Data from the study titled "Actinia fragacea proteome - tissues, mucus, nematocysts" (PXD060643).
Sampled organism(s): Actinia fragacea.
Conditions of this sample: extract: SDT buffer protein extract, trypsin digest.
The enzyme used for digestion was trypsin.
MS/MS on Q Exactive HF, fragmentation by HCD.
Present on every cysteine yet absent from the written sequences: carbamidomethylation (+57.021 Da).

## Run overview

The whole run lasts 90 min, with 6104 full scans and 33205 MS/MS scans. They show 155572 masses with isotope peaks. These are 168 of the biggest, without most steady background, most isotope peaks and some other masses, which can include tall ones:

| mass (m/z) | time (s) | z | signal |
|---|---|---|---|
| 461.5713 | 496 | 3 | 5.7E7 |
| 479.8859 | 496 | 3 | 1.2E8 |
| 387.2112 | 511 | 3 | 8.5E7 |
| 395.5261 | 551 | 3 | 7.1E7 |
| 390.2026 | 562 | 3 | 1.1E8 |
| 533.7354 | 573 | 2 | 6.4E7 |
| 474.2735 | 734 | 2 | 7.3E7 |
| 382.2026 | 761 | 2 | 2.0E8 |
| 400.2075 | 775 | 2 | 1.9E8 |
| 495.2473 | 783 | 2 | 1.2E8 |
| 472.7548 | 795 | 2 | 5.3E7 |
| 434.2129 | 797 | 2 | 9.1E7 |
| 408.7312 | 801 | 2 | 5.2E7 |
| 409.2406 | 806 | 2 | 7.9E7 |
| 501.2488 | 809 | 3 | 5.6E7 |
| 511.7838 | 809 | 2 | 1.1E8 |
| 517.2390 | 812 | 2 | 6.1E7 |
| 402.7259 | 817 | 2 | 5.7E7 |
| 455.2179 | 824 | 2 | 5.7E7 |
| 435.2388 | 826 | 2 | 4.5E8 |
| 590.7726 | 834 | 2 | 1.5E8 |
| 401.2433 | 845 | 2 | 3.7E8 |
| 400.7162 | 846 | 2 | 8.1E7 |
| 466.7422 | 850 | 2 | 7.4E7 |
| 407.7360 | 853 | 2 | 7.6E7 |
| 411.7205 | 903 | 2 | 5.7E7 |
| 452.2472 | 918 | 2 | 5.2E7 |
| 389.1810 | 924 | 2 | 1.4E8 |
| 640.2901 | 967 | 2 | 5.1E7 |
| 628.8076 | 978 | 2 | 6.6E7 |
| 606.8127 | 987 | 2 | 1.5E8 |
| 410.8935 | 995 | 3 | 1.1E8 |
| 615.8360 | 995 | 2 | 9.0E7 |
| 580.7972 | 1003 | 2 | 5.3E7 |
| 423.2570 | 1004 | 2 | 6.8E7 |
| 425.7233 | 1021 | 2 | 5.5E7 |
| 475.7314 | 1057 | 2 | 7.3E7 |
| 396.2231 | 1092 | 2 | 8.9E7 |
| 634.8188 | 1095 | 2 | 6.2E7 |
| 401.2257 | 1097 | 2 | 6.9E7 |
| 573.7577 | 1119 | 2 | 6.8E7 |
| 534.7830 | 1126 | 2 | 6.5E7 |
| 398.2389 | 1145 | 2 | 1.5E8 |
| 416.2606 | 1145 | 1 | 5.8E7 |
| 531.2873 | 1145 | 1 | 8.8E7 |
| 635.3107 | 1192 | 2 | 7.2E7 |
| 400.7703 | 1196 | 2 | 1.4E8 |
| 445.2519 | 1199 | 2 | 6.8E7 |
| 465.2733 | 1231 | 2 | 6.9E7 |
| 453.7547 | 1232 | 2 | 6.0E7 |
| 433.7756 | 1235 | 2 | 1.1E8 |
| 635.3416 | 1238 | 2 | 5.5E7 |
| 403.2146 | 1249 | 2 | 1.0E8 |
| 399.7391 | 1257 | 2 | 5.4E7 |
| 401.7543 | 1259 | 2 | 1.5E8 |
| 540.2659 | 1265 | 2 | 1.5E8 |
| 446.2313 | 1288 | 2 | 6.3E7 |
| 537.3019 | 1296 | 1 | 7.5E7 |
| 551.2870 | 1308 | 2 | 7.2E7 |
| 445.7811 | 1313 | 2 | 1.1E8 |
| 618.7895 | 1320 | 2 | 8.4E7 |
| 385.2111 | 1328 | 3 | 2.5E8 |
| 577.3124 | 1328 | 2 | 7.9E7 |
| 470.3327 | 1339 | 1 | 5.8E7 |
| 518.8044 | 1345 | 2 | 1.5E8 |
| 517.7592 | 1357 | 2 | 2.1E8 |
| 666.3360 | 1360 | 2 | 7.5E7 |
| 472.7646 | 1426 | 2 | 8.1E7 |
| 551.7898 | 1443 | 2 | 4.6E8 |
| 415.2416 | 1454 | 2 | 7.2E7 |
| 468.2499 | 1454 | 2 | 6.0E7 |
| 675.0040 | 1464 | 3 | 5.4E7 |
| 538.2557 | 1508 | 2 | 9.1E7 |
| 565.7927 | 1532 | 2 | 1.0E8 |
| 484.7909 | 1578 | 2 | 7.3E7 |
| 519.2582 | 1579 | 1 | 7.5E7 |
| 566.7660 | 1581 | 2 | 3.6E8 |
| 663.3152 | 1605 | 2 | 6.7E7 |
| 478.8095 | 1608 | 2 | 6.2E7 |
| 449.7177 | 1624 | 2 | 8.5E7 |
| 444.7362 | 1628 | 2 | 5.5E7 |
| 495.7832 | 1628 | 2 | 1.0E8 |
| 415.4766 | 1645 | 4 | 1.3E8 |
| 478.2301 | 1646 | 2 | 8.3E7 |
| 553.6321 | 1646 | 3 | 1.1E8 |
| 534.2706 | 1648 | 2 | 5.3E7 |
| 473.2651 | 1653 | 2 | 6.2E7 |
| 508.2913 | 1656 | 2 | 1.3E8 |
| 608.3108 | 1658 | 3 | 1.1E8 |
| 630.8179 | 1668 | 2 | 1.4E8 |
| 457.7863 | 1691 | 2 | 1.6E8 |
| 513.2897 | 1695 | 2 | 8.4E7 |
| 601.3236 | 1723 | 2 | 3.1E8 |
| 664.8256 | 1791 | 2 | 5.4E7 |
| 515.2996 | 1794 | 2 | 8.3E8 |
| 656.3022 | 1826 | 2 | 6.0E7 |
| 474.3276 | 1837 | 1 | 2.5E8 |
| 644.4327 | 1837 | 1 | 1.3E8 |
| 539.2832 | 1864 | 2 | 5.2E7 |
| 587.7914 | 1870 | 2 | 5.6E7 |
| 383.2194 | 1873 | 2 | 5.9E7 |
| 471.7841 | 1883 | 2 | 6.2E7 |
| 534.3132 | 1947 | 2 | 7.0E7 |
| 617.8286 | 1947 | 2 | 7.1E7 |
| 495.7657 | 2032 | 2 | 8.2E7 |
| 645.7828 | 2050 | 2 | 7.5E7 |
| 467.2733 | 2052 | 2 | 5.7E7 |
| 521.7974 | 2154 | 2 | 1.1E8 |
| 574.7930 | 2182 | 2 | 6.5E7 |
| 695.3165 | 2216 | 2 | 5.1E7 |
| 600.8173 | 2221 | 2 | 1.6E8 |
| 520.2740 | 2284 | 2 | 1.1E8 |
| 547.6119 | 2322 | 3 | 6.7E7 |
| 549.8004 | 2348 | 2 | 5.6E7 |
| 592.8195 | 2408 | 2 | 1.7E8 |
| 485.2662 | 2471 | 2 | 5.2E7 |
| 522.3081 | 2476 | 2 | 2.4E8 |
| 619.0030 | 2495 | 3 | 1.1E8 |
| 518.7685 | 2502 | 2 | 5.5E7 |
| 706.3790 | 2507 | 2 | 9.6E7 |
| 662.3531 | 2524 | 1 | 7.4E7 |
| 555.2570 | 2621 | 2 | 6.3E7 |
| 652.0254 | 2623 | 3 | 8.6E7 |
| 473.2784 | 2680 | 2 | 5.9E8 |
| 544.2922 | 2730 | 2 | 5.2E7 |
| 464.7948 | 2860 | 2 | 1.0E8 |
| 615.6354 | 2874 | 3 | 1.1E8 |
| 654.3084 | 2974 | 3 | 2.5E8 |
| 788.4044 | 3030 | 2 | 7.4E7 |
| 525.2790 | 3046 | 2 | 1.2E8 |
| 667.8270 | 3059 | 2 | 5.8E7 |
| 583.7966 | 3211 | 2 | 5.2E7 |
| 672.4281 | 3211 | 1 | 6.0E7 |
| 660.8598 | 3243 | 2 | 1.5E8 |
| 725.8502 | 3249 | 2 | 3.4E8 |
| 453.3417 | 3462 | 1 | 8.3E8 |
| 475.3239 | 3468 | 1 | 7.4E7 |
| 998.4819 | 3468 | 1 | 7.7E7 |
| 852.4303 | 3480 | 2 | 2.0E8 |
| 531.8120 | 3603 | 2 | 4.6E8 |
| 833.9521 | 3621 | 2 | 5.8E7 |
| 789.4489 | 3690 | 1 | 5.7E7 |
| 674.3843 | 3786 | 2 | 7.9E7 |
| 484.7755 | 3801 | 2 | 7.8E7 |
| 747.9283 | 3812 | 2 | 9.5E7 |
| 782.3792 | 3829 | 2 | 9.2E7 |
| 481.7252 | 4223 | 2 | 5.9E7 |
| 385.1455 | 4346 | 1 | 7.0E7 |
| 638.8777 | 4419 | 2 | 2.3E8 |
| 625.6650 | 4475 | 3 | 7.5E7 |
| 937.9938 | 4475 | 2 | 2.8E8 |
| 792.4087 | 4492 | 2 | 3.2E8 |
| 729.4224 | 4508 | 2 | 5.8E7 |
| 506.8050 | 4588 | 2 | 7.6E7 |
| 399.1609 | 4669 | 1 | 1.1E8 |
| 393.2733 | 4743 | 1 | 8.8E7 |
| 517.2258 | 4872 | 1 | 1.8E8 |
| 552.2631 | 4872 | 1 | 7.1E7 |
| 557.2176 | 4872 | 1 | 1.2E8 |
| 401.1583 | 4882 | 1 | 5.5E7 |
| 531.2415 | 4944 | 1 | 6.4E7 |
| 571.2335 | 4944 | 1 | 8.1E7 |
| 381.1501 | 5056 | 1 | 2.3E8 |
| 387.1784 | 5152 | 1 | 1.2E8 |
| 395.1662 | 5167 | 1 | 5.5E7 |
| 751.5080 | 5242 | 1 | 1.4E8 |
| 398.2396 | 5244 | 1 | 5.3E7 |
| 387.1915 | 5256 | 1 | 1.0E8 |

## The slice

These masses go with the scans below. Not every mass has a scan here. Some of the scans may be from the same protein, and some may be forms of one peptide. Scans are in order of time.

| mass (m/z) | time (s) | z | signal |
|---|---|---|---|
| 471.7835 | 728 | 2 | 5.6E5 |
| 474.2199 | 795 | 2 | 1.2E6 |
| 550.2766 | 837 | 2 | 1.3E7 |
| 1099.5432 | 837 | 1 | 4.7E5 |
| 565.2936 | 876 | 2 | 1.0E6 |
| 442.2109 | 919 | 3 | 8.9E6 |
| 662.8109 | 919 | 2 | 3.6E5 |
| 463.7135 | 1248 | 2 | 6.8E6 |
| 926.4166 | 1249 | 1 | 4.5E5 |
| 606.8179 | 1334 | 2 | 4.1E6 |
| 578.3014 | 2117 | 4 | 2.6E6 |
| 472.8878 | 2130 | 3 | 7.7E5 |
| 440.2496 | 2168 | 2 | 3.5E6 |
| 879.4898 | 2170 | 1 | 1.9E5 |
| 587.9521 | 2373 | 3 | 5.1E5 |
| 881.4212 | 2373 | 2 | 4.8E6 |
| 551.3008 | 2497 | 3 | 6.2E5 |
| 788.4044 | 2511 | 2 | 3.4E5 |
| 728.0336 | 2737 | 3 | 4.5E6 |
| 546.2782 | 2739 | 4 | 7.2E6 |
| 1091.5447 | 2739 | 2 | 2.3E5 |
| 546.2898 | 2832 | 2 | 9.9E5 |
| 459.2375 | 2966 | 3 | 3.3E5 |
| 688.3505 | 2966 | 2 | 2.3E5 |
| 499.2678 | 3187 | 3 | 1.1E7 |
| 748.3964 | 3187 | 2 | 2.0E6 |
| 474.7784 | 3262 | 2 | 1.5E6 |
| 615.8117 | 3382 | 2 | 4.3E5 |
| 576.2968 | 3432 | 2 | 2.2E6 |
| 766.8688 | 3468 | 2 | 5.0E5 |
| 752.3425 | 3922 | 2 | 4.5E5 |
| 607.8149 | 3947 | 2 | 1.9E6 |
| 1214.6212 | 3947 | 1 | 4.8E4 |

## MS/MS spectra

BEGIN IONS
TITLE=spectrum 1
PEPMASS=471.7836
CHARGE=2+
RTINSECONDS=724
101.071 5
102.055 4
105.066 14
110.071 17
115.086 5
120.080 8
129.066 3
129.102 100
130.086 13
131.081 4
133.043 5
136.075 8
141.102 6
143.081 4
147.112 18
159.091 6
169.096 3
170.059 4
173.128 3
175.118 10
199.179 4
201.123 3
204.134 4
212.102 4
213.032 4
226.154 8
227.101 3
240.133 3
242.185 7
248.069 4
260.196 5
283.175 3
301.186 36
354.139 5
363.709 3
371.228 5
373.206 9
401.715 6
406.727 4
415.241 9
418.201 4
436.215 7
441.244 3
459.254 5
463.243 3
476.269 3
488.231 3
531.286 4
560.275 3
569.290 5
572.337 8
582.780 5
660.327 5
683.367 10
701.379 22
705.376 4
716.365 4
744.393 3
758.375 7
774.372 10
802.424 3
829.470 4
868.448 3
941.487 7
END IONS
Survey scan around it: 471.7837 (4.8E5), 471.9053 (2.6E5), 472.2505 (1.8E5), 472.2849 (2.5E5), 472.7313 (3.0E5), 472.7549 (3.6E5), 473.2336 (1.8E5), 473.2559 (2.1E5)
Leading candidate: LKELGTPGK
Confidence: 0.98
Source protein: Aspartate aminotransferase (LOC116291719, A0A6P8HQA5, Actinia tenebrosa)
Peak assignments: 147.112 -> y1 +K, 204.134 -> y2 +G, 301.186 -> y3 +P, 459.254 -> y5 +GT, 572.337 -> y6 +L, 701.379 -> y7 +E, 829.470 -> y8 +K, 415.241 -> y8++, 242.185 -> b2 +LK, 371.228 -> b3 +E, 129.102 -> y1-H2O, 130.086 -> y1-NH3, 283.175 -> y3-H2O, 441.244 -> y5-H2O, 683.367 -> y7-H2O, 406.727 -> y8-NH3++, 102.055 -> immonium E

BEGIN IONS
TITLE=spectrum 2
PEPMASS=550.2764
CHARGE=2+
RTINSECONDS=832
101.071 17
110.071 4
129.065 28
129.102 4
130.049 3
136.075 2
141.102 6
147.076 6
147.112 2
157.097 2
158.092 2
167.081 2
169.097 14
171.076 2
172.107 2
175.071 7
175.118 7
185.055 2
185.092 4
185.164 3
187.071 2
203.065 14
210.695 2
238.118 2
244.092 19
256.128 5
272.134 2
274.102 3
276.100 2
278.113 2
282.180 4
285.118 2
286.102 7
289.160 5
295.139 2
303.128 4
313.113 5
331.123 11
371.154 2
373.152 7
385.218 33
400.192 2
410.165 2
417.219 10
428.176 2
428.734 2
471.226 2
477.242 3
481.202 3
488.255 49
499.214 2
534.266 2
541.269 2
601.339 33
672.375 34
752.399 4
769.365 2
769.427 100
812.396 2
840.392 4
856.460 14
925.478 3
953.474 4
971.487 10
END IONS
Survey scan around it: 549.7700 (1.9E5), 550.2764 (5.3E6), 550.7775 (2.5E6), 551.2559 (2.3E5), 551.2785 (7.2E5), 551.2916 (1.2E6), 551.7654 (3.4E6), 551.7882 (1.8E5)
Leading candidate: GADSPAIAQNR
Confidence: 0.99
Source protein: Aspartate aminotransferase (LOC116291719, A0A6P8HQA5, Actinia tenebrosa)
Peak assignments: 175.118 -> y1 +R, 289.160 -> y2 +N, 417.219 -> y3 +Q, 488.255 -> y4 +A, 601.339 -> y5 +I, 672.375 -> y6 +A, 769.427 -> y7 +P, 385.218 -> y7++, 856.460 -> y8 +S, 428.734 -> y8++, 971.487 -> y9 +D, 129.065 -> b2 +GA, 244.092 -> b3 +D, 331.123 -> b4 +S, 428.176 -> b5 +P, 499.214 -> b6 +A, 158.092 -> y1-NH3, 272.134 -> y2-NH3, 400.192 -> y3-NH3, 471.226 -> y4-NH3, 752.399 -> y7-NH3, 953.474 -> y9-H2O, 477.242 -> y9-H2O++, 313.113 -> b4-H2O, 410.165 -> b5-H2O, 481.202 -> b6-H2O, 101.071 -> a2, 303.128 -> a4, 541.269 -> parent-H2O++, 141.102 -> internal PA-CO, 157.097 -> internal SP-CO, 167.081 -> internal SP-H2O, 169.097 -> internal PA, 175.071 -> internal DS-CO, 185.055 -> internal DS-H2O, 185.092 -> internal SP, 187.071 -> internal AD, 203.065 -> internal DS, 238.118 -> internal SPA-H2O, 256.128 -> internal SPA, 274.102 -> internal ADS, 282.180 -> internal PAI, 371.154 -> internal ADSP

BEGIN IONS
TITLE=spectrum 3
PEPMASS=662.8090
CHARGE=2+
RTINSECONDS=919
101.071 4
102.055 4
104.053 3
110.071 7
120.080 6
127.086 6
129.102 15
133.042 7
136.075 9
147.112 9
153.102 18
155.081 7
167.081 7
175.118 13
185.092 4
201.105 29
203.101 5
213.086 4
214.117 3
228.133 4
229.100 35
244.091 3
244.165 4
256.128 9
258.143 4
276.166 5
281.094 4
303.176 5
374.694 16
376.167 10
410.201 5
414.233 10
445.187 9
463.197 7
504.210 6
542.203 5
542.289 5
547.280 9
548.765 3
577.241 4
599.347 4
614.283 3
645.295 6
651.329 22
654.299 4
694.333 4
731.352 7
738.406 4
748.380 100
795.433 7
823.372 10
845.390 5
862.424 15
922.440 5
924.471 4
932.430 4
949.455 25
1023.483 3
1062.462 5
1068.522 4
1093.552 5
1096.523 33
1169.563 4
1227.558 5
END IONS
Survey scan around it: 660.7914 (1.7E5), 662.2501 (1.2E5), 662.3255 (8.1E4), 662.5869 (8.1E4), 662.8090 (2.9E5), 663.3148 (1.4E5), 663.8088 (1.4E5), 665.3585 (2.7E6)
Leading candidate: PMFSNPPNHGAR
Confidence: 0.99
Source protein: Aspartate aminotransferase (LOC116291719, A0A6P8HQA5, Actinia tenebrosa)
Peak assignments: 175.118 -> y1 +R, 303.176 -> y3 +GA, 651.329 -> y6 +PNH, 748.380 -> y7 +P, 374.694 -> y7++, 862.424 -> y8 +N, 949.455 -> y9 +S, 1096.523 -> y10 +F, 548.765 -> y10++, 1227.558 -> y11 +M, 614.283 -> y11++, 229.100 -> b2 +PM, 376.167 -> b3 +F, 463.197 -> b4 +S, 577.241 -> b5 +N, 731.352 -> y7-NH3, 845.390 -> y8-NH3, 932.430 -> y9-NH3, 445.187 -> b4-H2O, 201.105 -> a2, 654.299 -> parent-NH3++, 104.053 -> immonium M, 110.071 -> immonium H, 120.080 -> immonium F

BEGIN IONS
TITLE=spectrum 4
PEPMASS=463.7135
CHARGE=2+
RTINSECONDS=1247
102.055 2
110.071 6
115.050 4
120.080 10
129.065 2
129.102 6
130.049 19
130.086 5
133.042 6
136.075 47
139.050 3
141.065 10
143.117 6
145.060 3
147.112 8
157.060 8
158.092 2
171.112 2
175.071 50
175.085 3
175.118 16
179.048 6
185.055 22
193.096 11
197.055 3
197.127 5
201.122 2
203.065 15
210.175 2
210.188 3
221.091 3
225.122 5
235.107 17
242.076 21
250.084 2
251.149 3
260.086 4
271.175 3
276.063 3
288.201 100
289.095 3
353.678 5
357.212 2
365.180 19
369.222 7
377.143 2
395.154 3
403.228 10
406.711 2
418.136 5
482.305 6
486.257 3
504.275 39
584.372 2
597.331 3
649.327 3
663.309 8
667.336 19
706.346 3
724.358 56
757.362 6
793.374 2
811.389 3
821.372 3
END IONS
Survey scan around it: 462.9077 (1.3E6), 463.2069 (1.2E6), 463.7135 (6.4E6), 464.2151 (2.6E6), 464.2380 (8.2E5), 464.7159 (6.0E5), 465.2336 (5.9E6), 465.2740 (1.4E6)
Leading candidate: DSGYTDIR
Confidence: 0.99
Source protein: Aspartate aminotransferase (LOC116291719, A0A6P8HQA5, Actinia tenebrosa)
Peak assignments: 175.118 -> y1 +R, 288.201 -> y2 +I, 403.228 -> y3 +D, 504.275 -> y4 +T, 667.336 -> y5 +Y, 724.358 -> y6 +G, 811.389 -> y7 +S, 203.065 -> b2 +DS, 260.086 -> b3 +G, 158.092 -> y1-NH3, 271.175 -> y2-NH3, 649.327 -> y5-H2O, 706.346 -> y6-H2O, 353.678 -> y6-H2O++, 793.374 -> y7-H2O, 185.055 -> b2-H2O, 242.076 -> b3-H2O, 175.071 -> a2, 145.060 -> internal SG, 193.096 -> internal GY-CO, 221.091 -> internal GY, 136.075 -> immonium Y

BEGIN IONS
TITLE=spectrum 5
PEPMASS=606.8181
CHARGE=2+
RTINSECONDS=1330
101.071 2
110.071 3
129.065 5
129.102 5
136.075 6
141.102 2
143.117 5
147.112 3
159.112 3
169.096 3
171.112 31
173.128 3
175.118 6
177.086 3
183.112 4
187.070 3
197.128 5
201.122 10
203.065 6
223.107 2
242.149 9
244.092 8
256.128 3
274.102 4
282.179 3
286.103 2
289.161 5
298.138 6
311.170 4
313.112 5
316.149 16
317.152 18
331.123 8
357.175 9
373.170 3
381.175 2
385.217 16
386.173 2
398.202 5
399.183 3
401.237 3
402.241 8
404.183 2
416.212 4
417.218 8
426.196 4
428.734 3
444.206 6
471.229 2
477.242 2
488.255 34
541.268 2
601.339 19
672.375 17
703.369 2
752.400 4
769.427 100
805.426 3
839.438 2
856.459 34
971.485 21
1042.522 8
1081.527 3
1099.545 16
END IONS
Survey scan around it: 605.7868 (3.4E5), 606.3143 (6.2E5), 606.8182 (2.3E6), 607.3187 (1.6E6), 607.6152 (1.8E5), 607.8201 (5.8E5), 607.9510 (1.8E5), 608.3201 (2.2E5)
Compared with scan 2, this peptide measures about 113.08 Da heavier. Shared peaks include that scan's y4, y5, y6, y7, y7++, y8, y8++ and y9. Shifted by that mass: that scan's b2 to 242.149 (b3 here), b3 to 357.175 (b4 here), b4 to 444.206 (b5 here).
Leading candidate: LGADSPAIAQNR
Confidence: 0.99
Source protein: Aspartate aminotransferase (LOC116291719, A0A6P8HQA5, Actinia tenebrosa)
Peak assignments: 175.118 -> y1 +R, 289.161 -> y2 +N, 417.218 -> y3 +Q, 488.255 -> y4 +A, 601.339 -> y5 +I, 672.375 -> y6 +A, 769.427 -> y7 +P, 385.217 -> y7++, 856.459 -> y8 +S, 428.734 -> y8++, 971.485 -> y9 +D, 1042.522 -> y10 +A, 1099.545 -> y11 +G, 171.112 -> b2 +LG, 242.149 -> b3 +A, 357.175 -> b4 +D, 444.206 -> b5 +S, 471.229 -> y4-NH3, 752.400 -> y7-NH3, 839.438 -> y8-NH3, 477.242 -> y9-H2O++, 1081.527 -> y11-H2O, 426.196 -> b5-H2O, 143.117 -> a2, 416.212 -> a5, 129.065 -> internal GA, 141.102 -> internal PA-CO, 169.096 -> internal PA, 187.070 -> internal AD, 203.065 -> internal DS, 244.092 -> internal GAD, 256.128 -> internal SPA, 274.102 -> internal ADS, 282.179 -> internal PAI, 331.123 -> internal GADS, 101.071 -> immonium Q

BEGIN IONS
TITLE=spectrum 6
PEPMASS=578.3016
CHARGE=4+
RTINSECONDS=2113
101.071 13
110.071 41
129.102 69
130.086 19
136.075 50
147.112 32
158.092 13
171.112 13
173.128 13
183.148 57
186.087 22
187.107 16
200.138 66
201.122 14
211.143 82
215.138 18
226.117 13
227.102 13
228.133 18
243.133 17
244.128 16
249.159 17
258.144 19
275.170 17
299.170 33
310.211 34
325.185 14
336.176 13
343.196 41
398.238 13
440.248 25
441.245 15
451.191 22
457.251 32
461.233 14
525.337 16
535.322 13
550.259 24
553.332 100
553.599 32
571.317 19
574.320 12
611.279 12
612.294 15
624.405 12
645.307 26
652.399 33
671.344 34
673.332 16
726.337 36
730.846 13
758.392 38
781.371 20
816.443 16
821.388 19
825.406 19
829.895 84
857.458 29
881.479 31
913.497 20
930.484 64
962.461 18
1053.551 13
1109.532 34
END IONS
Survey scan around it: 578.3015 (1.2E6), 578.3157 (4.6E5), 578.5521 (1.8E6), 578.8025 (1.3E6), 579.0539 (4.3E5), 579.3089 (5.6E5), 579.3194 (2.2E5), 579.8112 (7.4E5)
Leading candidate: KDVPLVPTDHVFHVNSSYQK
Confidence: 0.99
Source protein: Aspartate aminotransferase (LOC116291719, A0A6P8HQA5, Actinia tenebrosa)
Peak assignments: 147.112 -> y1 +K, 275.170 -> y2 +Q, 612.294 -> y5 +SSY, 726.337 -> y6 +N, 825.406 -> y7 +V, 962.461 -> y8 +H, 1109.532 -> y9 +F, 673.332 -> y11++ +HV, 730.846 -> y12++ +D, 781.371 -> y13++ +T, 829.895 -> y14++ +P, 553.599 -> y14+++, 244.128 -> b2 +KD, 343.196 -> b3 +V, 440.248 -> b4 +P, 553.332 -> b5 +L, 652.399 -> b6 +V, 129.102 -> y1-H2O, 130.086 -> y1-NH3, 258.144 -> y2-NH3, 821.388 -> y14-NH3++, 226.117 -> b2-H2O, 227.102 -> b2-NH3, 325.185 -> b3-H2O, 535.322 -> b5-H2O, 525.337 -> a5, 624.405 -> a6, 183.148 -> internal PL-CO, 211.143 -> internal PL, 310.211 -> internal VPL, 451.191 -> internal PTDH, 550.259 -> internal PTDHV, 101.071 -> immonium Q, 110.071 -> immonium H, 136.075 -> immonium Y

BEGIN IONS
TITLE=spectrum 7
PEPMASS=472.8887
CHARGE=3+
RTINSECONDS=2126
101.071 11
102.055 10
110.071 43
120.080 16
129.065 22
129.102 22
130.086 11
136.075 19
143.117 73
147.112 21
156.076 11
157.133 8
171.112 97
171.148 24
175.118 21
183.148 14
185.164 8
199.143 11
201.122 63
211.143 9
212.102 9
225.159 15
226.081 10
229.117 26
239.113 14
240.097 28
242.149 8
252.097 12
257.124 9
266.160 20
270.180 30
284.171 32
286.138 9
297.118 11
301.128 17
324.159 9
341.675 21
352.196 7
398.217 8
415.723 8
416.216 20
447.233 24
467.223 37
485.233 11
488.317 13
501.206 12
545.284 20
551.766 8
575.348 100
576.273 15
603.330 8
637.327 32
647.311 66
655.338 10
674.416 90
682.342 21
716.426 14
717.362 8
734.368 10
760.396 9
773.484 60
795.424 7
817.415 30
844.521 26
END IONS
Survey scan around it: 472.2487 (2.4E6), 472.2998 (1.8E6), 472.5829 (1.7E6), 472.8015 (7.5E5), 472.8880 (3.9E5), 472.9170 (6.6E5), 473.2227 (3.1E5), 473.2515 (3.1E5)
Leading candidate: ENACFLHCLPR
Confidence: 0.90
Source protein: ornithine carbamoyltransferase (LOC116304249, A0A6P8ISF1, Actinia tenebrosa)
Peak assignments: 175.118 -> y1 +R, 545.284 -> y4 +CLP, 682.342 -> y5 +H, 341.675 -> y5++, 795.424 -> y6 +L, 398.217 -> y6++, 551.766 -> y8++ +CF, 226.081 -> b2-H2O, 297.118 -> b3-H2O, 102.055 -> a1, 110.071 -> immonium H, 120.080 -> immonium F

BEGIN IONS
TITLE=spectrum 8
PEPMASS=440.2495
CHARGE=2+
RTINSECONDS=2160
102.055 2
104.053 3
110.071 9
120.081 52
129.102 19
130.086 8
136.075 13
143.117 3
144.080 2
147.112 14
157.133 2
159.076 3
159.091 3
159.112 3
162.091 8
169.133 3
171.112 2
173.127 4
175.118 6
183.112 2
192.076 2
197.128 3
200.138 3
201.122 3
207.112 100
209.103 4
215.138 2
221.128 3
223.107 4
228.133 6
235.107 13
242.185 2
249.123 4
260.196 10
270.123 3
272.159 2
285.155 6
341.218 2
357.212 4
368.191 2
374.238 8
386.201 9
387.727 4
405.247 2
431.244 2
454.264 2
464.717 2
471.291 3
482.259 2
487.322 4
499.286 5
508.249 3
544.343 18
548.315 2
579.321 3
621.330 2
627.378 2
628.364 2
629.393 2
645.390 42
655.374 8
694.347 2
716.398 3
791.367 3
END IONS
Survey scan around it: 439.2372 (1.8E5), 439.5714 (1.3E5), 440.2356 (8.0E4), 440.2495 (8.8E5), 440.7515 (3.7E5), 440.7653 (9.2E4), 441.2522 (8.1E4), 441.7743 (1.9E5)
Leading candidate: SFTGLNLK
Confidence: 0.99
Source protein: Aspartate aminotransferase (LOC116291719, A0A6P8HQA5, Actinia tenebrosa)
Peak assignments: 147.112 -> y1 +K, 260.196 -> y2 +L, 374.238 -> y3 +N, 487.322 -> y4 +L, 544.343 -> y5 +G, 645.390 -> y6 +T, 235.107 -> b2 +SF, 129.102 -> y1-H2O, 130.086 -> y1-NH3, 242.185 -> y2-H2O, 357.212 -> y3-NH3, 627.378 -> y6-H2O, 628.364 -> y6-NH3, 387.727 -> y7-H2O++, 207.112 -> a2, 431.244 -> parent-H2O++, 143.117 -> internal GL-CO, 159.076 -> internal TG, 171.112 -> internal GL, 200.138 -> internal LN-CO, 221.128 -> internal FT-CO, 228.133 -> internal LN, 249.123 -> internal FT, 272.159 -> internal TGL, 285.155 -> internal GLN, 341.218 -> internal LNL, 386.201 -> internal TGLN, 120.081 -> immonium F

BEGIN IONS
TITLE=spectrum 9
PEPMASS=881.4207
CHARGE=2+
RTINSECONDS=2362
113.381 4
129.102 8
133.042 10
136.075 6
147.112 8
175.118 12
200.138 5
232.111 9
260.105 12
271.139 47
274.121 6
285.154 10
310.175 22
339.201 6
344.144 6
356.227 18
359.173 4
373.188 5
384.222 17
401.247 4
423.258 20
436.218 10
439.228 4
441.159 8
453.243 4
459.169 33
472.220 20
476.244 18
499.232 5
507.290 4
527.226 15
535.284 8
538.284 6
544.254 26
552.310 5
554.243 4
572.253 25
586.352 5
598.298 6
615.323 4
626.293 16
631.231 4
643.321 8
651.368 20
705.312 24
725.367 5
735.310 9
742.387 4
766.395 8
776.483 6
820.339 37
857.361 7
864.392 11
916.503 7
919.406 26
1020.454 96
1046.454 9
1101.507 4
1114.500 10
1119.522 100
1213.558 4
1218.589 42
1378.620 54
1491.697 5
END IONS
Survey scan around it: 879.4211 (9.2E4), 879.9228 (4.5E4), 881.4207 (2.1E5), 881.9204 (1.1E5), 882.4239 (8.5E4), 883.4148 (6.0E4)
Leading candidate: VGNLCVVTVDNDTAER
Confidence: 0.99
Source protein: Aspartate aminotransferase (LOC116291719, A0A6P8HQA5, Actinia tenebrosa)
Peak assignments: 175.118 -> y1 +R, 476.244 -> y4 +TAE, 705.312 -> y6 +ND, 820.339 -> y7 +D, 919.406 -> y8 +V, 1020.454 -> y9 +T, 1119.522 -> y10 +V, 1218.589 -> y11 +V, 1378.620 -> y12 +C, 1491.697 -> y13 +L, 271.139 -> b3 +VGN, 384.222 -> b4 +L, 544.254 -> b5 +C, 643.321 -> b6 +V, 742.387 -> b7 +V, 1101.507 -> y10-H2O, 527.226 -> b5-NH3, 626.293 -> b6-NH3, 725.367 -> b7-NH3, 129.102 -> a2, 356.227 -> a4, 615.323 -> a6, 232.111 -> internal CV-CO, 260.105 -> internal CV, 274.121 -> internal LC, 285.154 -> internal GNL, 359.173 -> internal CVV, 373.188 -> internal LCV, 133.042 -> immonium C(cam)

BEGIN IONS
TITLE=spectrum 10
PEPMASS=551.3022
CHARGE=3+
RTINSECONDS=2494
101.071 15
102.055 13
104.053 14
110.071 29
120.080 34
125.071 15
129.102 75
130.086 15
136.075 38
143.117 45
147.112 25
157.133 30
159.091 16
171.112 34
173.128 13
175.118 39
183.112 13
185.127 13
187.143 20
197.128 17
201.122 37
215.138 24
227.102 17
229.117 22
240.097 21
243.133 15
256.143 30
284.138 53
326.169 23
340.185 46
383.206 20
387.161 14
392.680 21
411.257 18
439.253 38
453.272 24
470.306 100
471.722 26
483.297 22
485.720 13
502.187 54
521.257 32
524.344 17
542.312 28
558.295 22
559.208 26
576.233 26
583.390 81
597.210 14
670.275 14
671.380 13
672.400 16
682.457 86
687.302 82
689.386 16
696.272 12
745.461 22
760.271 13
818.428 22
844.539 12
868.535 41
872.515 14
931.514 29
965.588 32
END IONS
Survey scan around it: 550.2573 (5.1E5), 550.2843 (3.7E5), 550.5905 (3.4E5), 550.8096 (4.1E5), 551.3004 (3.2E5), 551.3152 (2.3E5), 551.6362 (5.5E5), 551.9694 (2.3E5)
Leading candidate: RDDDGKPWVLPVVR
Confidence: 0.99
Source protein: Aspartate aminotransferase (LOC116291719, A0A6P8HQA5, Actinia tenebrosa)
Peak assignments: 175.118 -> y1 +R, 470.306 -> y4 +PVV, 583.390 -> y5 +L, 682.457 -> y6 +V, 868.535 -> y7 +W, 965.588 -> y8 +P, 483.297 -> y8++, 387.161 -> b3 +RDD, 502.187 -> b4 +D, 559.208 -> b5 +G, 687.302 -> b6 +K, 392.680 -> b7++ +P, 485.720 -> b8++ +W, 670.275 -> b6-NH3, 383.206 -> internal PWV, 159.091 -> immonium W

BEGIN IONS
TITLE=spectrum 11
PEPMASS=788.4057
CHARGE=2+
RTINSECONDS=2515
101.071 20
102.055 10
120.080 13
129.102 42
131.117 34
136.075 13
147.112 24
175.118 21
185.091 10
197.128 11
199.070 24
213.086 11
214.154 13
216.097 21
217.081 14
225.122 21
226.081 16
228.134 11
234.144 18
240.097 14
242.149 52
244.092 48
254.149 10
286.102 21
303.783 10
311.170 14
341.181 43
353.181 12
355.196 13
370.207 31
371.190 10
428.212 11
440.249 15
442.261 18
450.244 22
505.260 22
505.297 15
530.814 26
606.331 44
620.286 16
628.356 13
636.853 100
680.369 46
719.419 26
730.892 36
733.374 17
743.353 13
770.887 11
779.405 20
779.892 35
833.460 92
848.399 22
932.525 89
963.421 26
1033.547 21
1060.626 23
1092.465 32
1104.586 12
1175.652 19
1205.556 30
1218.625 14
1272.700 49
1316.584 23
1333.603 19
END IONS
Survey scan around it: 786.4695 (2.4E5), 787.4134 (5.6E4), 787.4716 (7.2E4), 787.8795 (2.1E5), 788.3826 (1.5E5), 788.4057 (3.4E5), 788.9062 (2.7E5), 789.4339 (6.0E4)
Leading candidate: DTSPDKVNLGVGAFR
Confidence: 0.99
Source protein: Aspartate aminotransferase (LOC116291719, A0A6P8HQA5, Actinia tenebrosa)
Peak assignments: 175.118 -> y1 +R, 450.244 -> y4 +GAF, 606.331 -> y6 +GV, 719.419 -> y7 +L, 833.460 -> y8 +N, 932.525 -> y9 +V, 1060.626 -> y10 +K, 530.814 -> y10++, 1175.652 -> y11 +D, 1272.700 -> y12 +P, 636.853 -> y12++, 680.369 -> y13++ +S, 730.892 -> y14++ +T, 217.081 -> b2 +DT, 743.353 -> b7, 199.070 -> b2-H2O, 286.102 -> b3-H2O, 779.405 -> parent-H2O++, 779.892 -> parent-NH3++, 185.091 -> internal SP, 213.086 -> internal PD, 228.134 -> internal NL, 341.181 -> internal PDK, 428.212 -> internal SPDK, 440.249 -> internal PDKV, 120.080 -> immonium F

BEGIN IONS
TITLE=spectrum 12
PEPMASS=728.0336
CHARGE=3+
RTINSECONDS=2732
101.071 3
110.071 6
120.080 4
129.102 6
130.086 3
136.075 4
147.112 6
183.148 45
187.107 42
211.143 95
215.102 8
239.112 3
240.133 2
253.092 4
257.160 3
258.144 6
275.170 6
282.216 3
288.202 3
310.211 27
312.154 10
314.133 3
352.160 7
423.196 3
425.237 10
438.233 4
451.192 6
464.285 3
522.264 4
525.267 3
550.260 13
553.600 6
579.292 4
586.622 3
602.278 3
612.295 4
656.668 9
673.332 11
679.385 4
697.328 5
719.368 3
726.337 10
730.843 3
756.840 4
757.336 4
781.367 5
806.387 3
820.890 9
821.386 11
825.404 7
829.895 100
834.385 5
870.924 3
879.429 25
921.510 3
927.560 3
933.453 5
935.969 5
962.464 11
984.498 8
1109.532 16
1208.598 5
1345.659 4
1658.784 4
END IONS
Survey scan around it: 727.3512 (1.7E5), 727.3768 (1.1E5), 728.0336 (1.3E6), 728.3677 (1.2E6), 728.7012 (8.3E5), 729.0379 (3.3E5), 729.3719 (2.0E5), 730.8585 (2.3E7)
Compared with scan 6, this peptide measures about 128.10 Da lighter. Shared peaks include scan 6's y6, y7, y8, y9, y11++, y12++, y13++ and y14++. Shifted by that mass: that scan's b3 to 215.102 (b2 here), b4 to 312.154 (b3 here), b5 to 425.237 (b4 here).
Leading candidate: DVPLVPTDHVFHVNSSYQK
Confidence: 0.99
Source protein: Aspartate aminotransferase (LOC116291719, A0A6P8HQA5, Actinia tenebrosa)
Peak assignments: 147.112 -> y1 +K, 275.170 -> y2 +Q, 438.233 -> y3 +Y, 525.267 -> y4 +S, 612.295 -> y5 +S, 726.337 -> y6 +N, 825.404 -> y7 +V, 962.464 -> y8 +H, 1109.532 -> y9 +F, 1208.598 -> y10 +V, 1345.659 -> y11 +H, 673.332 -> y11++, 730.843 -> y12++ +D, 781.367 -> y13++ +T, 1658.784 -> y14 +P, 829.895 -> y14++, 879.429 -> y15++ +V, 935.969 -> y16++ +L, 984.498 -> y17++ +P, 656.668 -> y17+++, 215.102 -> b2 +DV, 312.154 -> b3 +P, 425.237 -> b4 +L, 129.102 -> y1-H2O, 130.086 -> y1-NH3, 257.160 -> y2-H2O, 258.144 -> y2-NH3, 820.890 -> y14-H2O++, 821.386 -> y14-NH3++, 187.107 -> a2, 183.148 -> internal PL-CO, 211.143 -> internal PL, 253.092 -> internal DH, 310.211 -> internal VPL, 314.133 -> internal PTD, 352.160 -> internal DHV, 451.192 -> internal PTDH, 550.260 -> internal PTDHV, 697.328 -> internal PTDHVF, 101.071 -> immonium Q, 110.071 -> immonium H, 120.080 -> immonium F, 136.075 -> immonium Y

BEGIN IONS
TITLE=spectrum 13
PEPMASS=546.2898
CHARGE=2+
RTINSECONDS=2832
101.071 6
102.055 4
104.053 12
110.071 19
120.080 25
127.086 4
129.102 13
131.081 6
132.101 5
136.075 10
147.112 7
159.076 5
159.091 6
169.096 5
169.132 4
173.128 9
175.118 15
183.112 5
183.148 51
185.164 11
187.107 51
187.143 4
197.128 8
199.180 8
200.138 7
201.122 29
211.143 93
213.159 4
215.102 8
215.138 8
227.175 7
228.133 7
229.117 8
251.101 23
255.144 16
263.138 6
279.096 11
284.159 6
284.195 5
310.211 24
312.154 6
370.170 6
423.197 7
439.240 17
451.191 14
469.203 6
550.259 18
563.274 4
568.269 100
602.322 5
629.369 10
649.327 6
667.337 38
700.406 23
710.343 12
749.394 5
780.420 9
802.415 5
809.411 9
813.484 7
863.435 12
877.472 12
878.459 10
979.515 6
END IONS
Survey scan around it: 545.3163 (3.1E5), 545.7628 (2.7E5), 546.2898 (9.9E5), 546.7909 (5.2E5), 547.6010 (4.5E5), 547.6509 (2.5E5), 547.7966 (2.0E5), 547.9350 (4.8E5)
Relative to scan 12, the neutral mass is about 1090.51 Da lighter. The peaks in common include scan 12's b2 and b3. Shifted by that mass, divided by the ion's charge: scan 12's y11 to 255.144 (y2 here), y14 to 568.269 (y5 here), y17++ to 439.240 (y8++ here).
Leading candidate: DVPLVPTDHV
Confidence: 0.99
Source protein: Aspartate aminotransferase (LOC116291719, A0A6P8HQA5, Actinia tenebrosa)
Peak assignments: 255.144 -> y2 +HV, 370.170 -> y3 +D, 568.269 -> y5 +PT, 667.337 -> y6 +V, 780.420 -> y7 +L, 877.472 -> y8 +P, 439.240 -> y8++, 215.102 -> b2 +DV, 312.154 -> b3 +P, 550.259 -> y5-H2O, 649.327 -> y6-H2O, 187.107 -> a2, 284.159 -> a3, 310.211 -> internal VPL, 451.191 -> internal PTDH, 110.071 -> immonium H

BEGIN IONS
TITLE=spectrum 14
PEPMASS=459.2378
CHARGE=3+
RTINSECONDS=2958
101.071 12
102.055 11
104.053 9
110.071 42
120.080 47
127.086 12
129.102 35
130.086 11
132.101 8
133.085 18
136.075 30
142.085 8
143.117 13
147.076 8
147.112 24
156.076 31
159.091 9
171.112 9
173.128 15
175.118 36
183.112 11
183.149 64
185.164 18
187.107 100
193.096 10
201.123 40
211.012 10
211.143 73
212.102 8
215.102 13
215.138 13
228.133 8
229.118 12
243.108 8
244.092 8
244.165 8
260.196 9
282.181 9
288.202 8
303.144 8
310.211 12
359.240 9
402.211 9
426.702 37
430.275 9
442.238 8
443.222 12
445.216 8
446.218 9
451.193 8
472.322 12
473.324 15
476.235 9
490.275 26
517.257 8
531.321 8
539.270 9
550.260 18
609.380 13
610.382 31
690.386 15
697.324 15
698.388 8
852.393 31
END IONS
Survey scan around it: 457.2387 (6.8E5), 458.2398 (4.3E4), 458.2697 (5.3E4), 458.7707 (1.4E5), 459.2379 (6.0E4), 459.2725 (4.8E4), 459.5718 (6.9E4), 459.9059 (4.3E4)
Compared with scan 13, this peptide measures about 284.13 Da heavier. Recurring here: scan 13's b2. Moved by the same mass: that scan's y2 to 539.270 (y4 here), y5 to 852.393 (y7 here).
Leading candidate: DVPLVPTDHVFH
Confidence: 0.99
Source protein: Aspartate aminotransferase (LOC116291719, A0A6P8HQA5, Actinia tenebrosa)
Peak assignments: 156.076 -> y1 +H, 303.144 -> y2 +F, 402.211 -> y3 +V, 539.270 -> y4 +H, 852.393 -> y7 +PTD, 426.702 -> y7++, 476.235 -> y8++ +V, 215.102 -> b2 +DV, 187.107 -> a2, 310.211 -> internal VPL, 451.193 -> internal PTDH, 550.260 -> internal PTDHV, 697.324 -> internal PTDHVF, 110.071 -> immonium H, 120.080 -> immonium F

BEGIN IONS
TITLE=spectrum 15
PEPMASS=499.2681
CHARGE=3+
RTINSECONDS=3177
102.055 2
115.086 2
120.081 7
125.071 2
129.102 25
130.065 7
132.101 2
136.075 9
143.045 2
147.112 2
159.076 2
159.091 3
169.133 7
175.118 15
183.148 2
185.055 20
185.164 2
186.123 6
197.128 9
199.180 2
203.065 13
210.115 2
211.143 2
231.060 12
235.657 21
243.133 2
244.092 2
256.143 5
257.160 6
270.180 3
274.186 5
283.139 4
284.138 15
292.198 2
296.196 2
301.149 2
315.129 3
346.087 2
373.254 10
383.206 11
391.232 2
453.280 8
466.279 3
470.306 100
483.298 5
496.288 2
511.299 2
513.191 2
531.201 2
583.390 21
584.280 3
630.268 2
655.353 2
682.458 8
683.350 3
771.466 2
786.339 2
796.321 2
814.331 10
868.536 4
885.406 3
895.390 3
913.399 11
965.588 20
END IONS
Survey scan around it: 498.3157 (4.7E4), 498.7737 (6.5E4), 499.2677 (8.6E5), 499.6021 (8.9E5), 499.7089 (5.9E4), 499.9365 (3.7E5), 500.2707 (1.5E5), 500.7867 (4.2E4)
Relative to scan 10, this peptide measures about 156.10 Da lighter. The peaks in common include that scan's y1, y4, y5, y6, y7, y8 and y8++. Moved by the same mass: scan 10's b3 to 231.060 (b2 here), b4 to 346.087 (b3 here), b6 to 531.201 (b5 here).
Leading candidate: DDDGKPWVLPVVR
Confidence: 0.99
Source protein: Aspartate aminotransferase (LOC116291719, A0A6P8HQA5, Actinia tenebrosa)
Peak assignments: 175.118 -> y1 +R, 274.186 -> y2 +V, 373.254 -> y3 +V, 470.306 -> y4 +P, 235.657 -> y4++, 583.390 -> y5 +L, 292.198 -> y5++, 682.458 -> y6 +V, 868.536 -> y7 +W, 965.588 -> y8 +P, 483.298 -> y8++, 231.060 -> b2 +DD, 346.087 -> b3 +D, 531.201 -> b5 +GK, 814.331 -> b7 +PW, 913.399 -> b8 +V, 257.160 -> y2-NH3, 453.280 -> y4-NH3, 513.191 -> b5-H2O, 796.321 -> b7-H2O, 895.390 -> b8-H2O, 203.065 -> a2, 786.339 -> a7, 885.406 -> a8, 169.133 -> internal PV-CO, 183.148 -> internal LP-CO, 186.123 -> internal GK, 197.128 -> internal PV, 211.143 -> internal LP, 256.143 -> internal PW-CO, 284.138 -> internal PW, 296.196 -> internal PVV, 301.149 -> internal DGK, 383.206 -> internal PWV, 496.288 -> internal PWVL, 511.299 -> internal KPWV, 159.091 -> immonium W

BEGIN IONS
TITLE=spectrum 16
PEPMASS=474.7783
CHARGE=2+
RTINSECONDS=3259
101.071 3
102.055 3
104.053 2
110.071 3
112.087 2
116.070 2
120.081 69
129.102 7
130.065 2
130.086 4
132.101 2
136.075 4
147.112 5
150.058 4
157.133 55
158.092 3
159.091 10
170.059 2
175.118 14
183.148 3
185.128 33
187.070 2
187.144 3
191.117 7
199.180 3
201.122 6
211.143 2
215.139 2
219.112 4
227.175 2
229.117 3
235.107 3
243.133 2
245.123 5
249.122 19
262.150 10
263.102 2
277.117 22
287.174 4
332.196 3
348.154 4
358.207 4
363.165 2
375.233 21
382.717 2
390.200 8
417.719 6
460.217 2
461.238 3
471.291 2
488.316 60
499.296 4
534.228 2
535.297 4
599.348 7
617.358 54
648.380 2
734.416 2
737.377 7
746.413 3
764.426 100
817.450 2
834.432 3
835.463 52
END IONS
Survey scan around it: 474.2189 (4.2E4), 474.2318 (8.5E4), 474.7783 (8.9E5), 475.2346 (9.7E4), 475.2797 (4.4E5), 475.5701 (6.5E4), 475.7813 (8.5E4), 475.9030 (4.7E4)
Leading candidate: LAFELLSR
Confidence: 0.99
Source protein: Aspartate aminotransferase (LOC116291719, A0A6P8HQA5, Actinia tenebrosa)
Peak assignments: 175.118 -> y1 +R, 262.150 -> y2 +S, 375.233 -> y3 +L, 488.316 -> y4 +L, 617.358 -> y5 +E, 764.426 -> y6 +F, 382.717 -> y6++, 835.463 -> y7 +A, 185.128 -> b2 +LA, 332.196 -> b3 +F, 461.238 -> b4 +E, 158.092 -> y1-NH3, 245.123 -> y2-NH3, 358.207 -> y3-NH3, 471.291 -> y4-NH3, 599.348 -> y5-H2O, 746.413 -> y6-H2O, 817.450 -> y7-H2O, 157.133 -> a2, 191.117 -> internal AF-CO, 199.180 -> internal LL-CO, 201.122 -> internal LS, 215.139 -> internal EL-CO, 219.112 -> internal AF, 227.175 -> internal LL, 243.133 -> internal EL, 249.122 -> internal FE-CO, 277.117 -> internal FE, 348.154 -> internal AFE, 390.200 -> internal FEL, 102.055 -> immonium E, 112.087 -> immonium R-NH3, 120.081 -> immonium F

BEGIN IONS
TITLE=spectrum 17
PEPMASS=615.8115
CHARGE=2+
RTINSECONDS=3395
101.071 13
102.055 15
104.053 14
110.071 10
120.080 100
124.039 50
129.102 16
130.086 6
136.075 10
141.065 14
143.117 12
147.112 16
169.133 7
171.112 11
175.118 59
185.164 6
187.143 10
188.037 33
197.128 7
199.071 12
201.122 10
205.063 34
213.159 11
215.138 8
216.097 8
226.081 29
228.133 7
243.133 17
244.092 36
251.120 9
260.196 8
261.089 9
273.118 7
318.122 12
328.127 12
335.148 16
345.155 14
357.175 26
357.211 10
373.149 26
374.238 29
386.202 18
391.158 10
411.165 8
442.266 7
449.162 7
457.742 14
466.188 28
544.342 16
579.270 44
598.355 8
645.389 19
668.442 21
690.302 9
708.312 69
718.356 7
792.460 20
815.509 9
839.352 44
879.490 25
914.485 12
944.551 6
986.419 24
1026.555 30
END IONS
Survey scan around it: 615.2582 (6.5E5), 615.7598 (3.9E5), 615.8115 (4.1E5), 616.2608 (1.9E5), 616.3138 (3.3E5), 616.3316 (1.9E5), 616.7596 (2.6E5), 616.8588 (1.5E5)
Against scan 8, the neutral mass is about 351.12 Da heavier. The peaks in common include scan 8's y1, y2, y3, y5 and y6.
Leading candidate: GM[Oxidation]FSFTGLNLK
Confidence: 0.99
Source protein: Aspartate aminotransferase (LOC116291719, A0A6P8HQA5, Actinia tenebrosa)
Peak assignments: 147.112 -> y1 +K, 260.196 -> y2 +L, 374.238 -> y3 +N, 544.342 -> y5 +GL, 645.389 -> y6 +T, 792.460 -> y7 +F, 879.490 -> y8 +S, 1026.555 -> y9 +F, 205.063 -> b2 +GM[Oxidation], 129.102 -> y1-H2O, 130.086 -> y1-NH3, 357.211 -> y3-NH3, 141.065 -> b2-CH4SO, 386.202 -> internal TGLN, 104.053 -> immonium M, 120.080 -> immonium F

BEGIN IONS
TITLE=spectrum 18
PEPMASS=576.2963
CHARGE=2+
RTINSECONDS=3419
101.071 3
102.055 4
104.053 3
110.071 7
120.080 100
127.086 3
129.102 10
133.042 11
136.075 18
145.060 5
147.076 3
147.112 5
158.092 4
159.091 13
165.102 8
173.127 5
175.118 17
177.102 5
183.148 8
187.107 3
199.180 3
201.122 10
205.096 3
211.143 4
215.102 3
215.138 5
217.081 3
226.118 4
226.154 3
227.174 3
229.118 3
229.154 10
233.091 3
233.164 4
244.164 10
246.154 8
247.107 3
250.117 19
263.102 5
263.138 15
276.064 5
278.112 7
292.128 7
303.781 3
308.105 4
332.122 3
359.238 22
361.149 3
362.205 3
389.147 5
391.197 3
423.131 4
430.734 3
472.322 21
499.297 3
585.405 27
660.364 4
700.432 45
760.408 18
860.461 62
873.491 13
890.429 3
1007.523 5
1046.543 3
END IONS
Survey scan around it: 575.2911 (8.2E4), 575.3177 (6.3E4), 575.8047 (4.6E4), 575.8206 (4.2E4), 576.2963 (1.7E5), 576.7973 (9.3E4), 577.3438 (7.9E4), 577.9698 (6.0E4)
Leading candidate: SGFCDLILAR
Confidence: 0.99
Source protein: ornithine carbamoyltransferase (LOC116304249, A0A6P8ISF1, Actinia tenebrosa)
Peak assignments: 175.118 -> y1 +R, 246.154 -> y2 +A, 359.238 -> y3 +L, 472.322 -> y4 +I, 585.405 -> y5 +L, 700.432 -> y6 +D, 860.461 -> y7 +C, 430.734 -> y7++, 1007.523 -> y8 +F, 145.060 -> b2 +SG, 292.128 -> b3 +F, 158.092 -> y1-NH3, 1046.543 -> y9-H2O, 177.102 -> internal GF-CO, 199.180 -> internal LI-CO, 201.122 -> internal DL-CO, 205.096 -> internal GF, 227.174 -> internal LI, 229.118 -> internal DL, 276.064 -> internal CD, 308.105 -> internal FC, 389.147 -> internal CDL, 423.131 -> internal FCD, 120.080 -> immonium F, 133.042 -> immonium C(cam)

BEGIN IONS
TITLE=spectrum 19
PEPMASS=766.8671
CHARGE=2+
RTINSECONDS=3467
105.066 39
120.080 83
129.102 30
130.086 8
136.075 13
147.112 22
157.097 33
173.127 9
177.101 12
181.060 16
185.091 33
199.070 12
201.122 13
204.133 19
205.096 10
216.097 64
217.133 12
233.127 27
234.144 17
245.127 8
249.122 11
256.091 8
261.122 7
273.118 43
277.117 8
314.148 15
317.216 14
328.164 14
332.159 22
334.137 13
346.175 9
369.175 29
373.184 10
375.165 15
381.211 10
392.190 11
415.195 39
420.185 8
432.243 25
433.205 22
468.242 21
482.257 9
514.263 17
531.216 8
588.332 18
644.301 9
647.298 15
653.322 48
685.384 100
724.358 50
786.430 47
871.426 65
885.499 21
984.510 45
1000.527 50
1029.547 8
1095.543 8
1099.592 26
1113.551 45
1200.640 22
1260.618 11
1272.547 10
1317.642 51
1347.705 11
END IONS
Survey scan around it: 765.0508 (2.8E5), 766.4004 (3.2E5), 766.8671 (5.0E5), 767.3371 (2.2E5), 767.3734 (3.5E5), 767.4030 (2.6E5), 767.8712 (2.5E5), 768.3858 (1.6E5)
Leading candidate: SQGFELFAGQSFSK
Confidence: 0.99
Source protein: Aspartate aminotransferase (LOC116291719, A0A6P8HQA5, Actinia tenebrosa)
Peak assignments: 147.112 -> y1 +K, 234.144 -> y2 +S, 381.211 -> y3 +F, 468.242 -> y4 +S, 653.322 -> y6 +GQ, 724.358 -> y7 +A, 871.426 -> y8 +F, 984.510 -> y9 +L, 1113.551 -> y10 +E, 1260.618 -> y11 +F, 1317.642 -> y12 +G, 216.097 -> b2 +SQ, 273.118 -> b3 +G, 420.185 -> b4 +F, 129.102 -> y1-H2O, 130.086 -> y1-NH3, 1095.543 -> y10-H2O, 199.070 -> b2-NH3, 256.091 -> b3-NH3, 531.216 -> b5-H2O, 644.301 -> b6-H2O, 392.190 -> a4, 177.101 -> internal GF-CO, 205.096 -> internal GF, 249.122 -> internal FE-CO, 277.117 -> internal FE, 334.137 -> internal GFE, 120.080 -> immonium F

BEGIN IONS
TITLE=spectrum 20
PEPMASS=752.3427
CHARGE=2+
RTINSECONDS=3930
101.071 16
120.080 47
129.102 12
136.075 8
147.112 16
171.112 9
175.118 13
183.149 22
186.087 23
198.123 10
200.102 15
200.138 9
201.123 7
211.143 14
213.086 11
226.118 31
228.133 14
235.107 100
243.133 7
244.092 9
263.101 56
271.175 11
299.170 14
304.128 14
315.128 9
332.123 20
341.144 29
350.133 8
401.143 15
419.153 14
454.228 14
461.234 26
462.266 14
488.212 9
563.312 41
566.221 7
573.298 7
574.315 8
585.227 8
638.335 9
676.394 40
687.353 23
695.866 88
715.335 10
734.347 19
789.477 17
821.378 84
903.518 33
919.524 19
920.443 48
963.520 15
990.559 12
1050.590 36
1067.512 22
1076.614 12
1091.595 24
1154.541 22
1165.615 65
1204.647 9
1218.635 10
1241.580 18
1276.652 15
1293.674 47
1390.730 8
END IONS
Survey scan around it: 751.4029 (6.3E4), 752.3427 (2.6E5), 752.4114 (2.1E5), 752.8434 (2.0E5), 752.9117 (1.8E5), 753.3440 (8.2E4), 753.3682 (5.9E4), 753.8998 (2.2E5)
Leading candidate: no confident match
Seems to contain ions of: LPQDFNLLTSSLR (2+, m/z 752.41): 175.118 -> y1, 211.143 -> b2, 454.228 -> b4, 462.266 -> y4, 563.312 -> y5, 676.394 -> y6, 1050.590 -> y9, 1165.615 -> y10, 1293.674 -> y11, 1390.730 -> y12

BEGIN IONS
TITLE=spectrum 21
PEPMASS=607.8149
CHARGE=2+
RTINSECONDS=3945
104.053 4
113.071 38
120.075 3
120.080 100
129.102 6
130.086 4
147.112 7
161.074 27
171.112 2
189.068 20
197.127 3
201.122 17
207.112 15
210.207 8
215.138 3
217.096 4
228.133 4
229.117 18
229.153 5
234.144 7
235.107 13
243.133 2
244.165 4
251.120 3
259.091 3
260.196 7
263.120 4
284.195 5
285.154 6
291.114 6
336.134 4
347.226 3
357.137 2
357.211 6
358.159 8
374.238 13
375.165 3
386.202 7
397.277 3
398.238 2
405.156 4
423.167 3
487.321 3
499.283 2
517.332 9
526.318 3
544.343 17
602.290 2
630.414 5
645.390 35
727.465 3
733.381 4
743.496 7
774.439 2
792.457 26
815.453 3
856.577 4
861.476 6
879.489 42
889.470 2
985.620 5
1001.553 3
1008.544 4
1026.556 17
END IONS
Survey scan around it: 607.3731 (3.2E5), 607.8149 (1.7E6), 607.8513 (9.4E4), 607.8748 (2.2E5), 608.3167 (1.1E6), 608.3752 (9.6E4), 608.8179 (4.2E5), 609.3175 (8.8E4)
Against scan 17, this peptide measures about 15.99 Da lighter. Shared peaks include scan 17's y1, y2, y3, y5, y6, y7, y8 and y9. Shifted by that mass: scan 17's b2 to 189.068.
Leading candidate: GMFSFTGLNLK
Confidence: 0.99
Source protein: Aspartate aminotransferase (LOC116291719, A0A6P8HQA5, Actinia tenebrosa)
Peak assignments: 147.112 -> y1 +K, 260.196 -> y2 +L, 374.238 -> y3 +N, 487.321 -> y4 +L, 544.343 -> y5 +G, 645.390 -> y6 +T, 792.457 -> y7 +F, 879.489 -> y8 +S, 1026.556 -> y9 +F, 189.068 -> b2 +GM, 336.134 -> b3 +F, 423.167 -> b4 +S, 129.102 -> y1-H2O, 130.086 -> y1-NH3, 357.211 -> y3-NH3, 774.439 -> y7-H2O, 861.476 -> y8-H2O, 1008.544 -> y9-H2O, 405.156 -> b4-H2O, 161.074 -> a2, 171.112 -> internal GL, 207.112 -> internal FS-CO, 217.096 -> internal FS-H2O, 228.133 -> internal LN, 235.107 -> internal FS, 285.154 -> internal GLN, 386.202 -> internal TGLN, 398.238 -> internal GLNL, 104.053 -> immonium M, 120.080 -> immonium F

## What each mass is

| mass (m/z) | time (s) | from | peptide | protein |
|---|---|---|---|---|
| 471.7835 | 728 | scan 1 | LKELGTPGK | Aspartate aminotransferase (A0A6P8HQA5) |
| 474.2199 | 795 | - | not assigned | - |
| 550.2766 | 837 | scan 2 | GADSPAIAQNR | Aspartate aminotransferase (A0A6P8HQA5) |
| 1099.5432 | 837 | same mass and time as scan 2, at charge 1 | GADSPAIAQNR | Aspartate aminotransferase (A0A6P8HQA5) |
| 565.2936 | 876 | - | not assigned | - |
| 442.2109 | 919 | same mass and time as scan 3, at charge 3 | PMFSNPPNHGAR | Aspartate aminotransferase (A0A6P8HQA5) |
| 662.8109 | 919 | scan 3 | PMFSNPPNHGAR | Aspartate aminotransferase (A0A6P8HQA5) |
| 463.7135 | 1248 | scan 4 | DSGYTDIR | Aspartate aminotransferase (A0A6P8HQA5) |
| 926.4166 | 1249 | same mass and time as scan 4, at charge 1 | DSGYTDIR | Aspartate aminotransferase (A0A6P8HQA5) |
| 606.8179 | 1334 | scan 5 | LGADSPAIAQNR | Aspartate aminotransferase (A0A6P8HQA5) |
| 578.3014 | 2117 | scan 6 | KDVPLVPTDHVFHVNSSYQK | Aspartate aminotransferase (A0A6P8HQA5) |
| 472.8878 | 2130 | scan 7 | ENACFLHCLPR | ornithine carbamoyltransferase (A0A6P8ISF1) |
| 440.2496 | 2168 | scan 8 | SFTGLNLK | Aspartate aminotransferase (A0A6P8HQA5) |
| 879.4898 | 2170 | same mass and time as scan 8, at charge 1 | SFTGLNLK | Aspartate aminotransferase (A0A6P8HQA5) |
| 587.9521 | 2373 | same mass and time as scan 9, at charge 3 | VGNLCVVTVDNDTAER | Aspartate aminotransferase (A0A6P8HQA5) |
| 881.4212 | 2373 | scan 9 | VGNLCVVTVDNDTAER | Aspartate aminotransferase (A0A6P8HQA5) |
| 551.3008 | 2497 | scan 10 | RDDDGKPWVLPVVR | Aspartate aminotransferase (A0A6P8HQA5) |
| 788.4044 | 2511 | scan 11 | DTSPDKVNLGVGAFR | Aspartate aminotransferase (A0A6P8HQA5) |
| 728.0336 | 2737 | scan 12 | DVPLVPTDHVFHVNSSYQK | Aspartate aminotransferase (A0A6P8HQA5) |
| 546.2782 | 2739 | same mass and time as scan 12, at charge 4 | DVPLVPTDHVFHVNSSYQK | Aspartate aminotransferase (A0A6P8HQA5) |
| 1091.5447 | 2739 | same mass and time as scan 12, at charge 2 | DVPLVPTDHVFHVNSSYQK | Aspartate aminotransferase (A0A6P8HQA5) |
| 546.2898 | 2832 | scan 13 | DVPLVPTDHV | Aspartate aminotransferase (A0A6P8HQA5) |
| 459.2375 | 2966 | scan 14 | DVPLVPTDHVFH | Aspartate aminotransferase (A0A6P8HQA5) |
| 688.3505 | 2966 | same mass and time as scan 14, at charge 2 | DVPLVPTDHVFH | Aspartate aminotransferase (A0A6P8HQA5) |
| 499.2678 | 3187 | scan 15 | DDDGKPWVLPVVR | Aspartate aminotransferase (A0A6P8HQA5) |
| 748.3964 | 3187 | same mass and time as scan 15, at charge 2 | DDDGKPWVLPVVR | Aspartate aminotransferase (A0A6P8HQA5) |
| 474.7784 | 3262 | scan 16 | LAFELLSR | Aspartate aminotransferase (A0A6P8HQA5) |
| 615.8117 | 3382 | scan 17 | GM[Oxidation]FSFTGLNLK | Aspartate aminotransferase (A0A6P8HQA5) |
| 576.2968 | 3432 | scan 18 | SGFCDLILAR | ornithine carbamoyltransferase (A0A6P8ISF1) |
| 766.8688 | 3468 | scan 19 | SQGFELFAGQSFSK | Aspartate aminotransferase (A0A6P8HQA5) |
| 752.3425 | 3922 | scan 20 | not assigned | - |
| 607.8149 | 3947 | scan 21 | GMFSFTGLNLK | Aspartate aminotransferase (A0A6P8HQA5) |
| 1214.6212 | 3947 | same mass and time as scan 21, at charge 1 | GMFSFTGLNLK | Aspartate aminotransferase (A0A6P8HQA5) |

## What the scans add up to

- Scans 1, 2, 3, 4, 5, 6, 8, 9, 10, 11, 12, 13, 14, 15, 16, 17, 19 and 21: 17 peptides of Aspartate aminotransferase (LOC116291719, A0A6P8HQA5, Actinia tenebrosa). These scans cover residues 9-56, 93-104, 119-126, 150-157, 246-259, 268-283, 294-305, 342-350 and 359-369 of its 413 residues.
- Scans 7 and 18: 2 peptides of ornithine carbamoyltransferase (LOC116304249, A0A6P8ISF1, Actinia tenebrosa). These scans cover residues 147-156 and 311-321 of its 369 residues.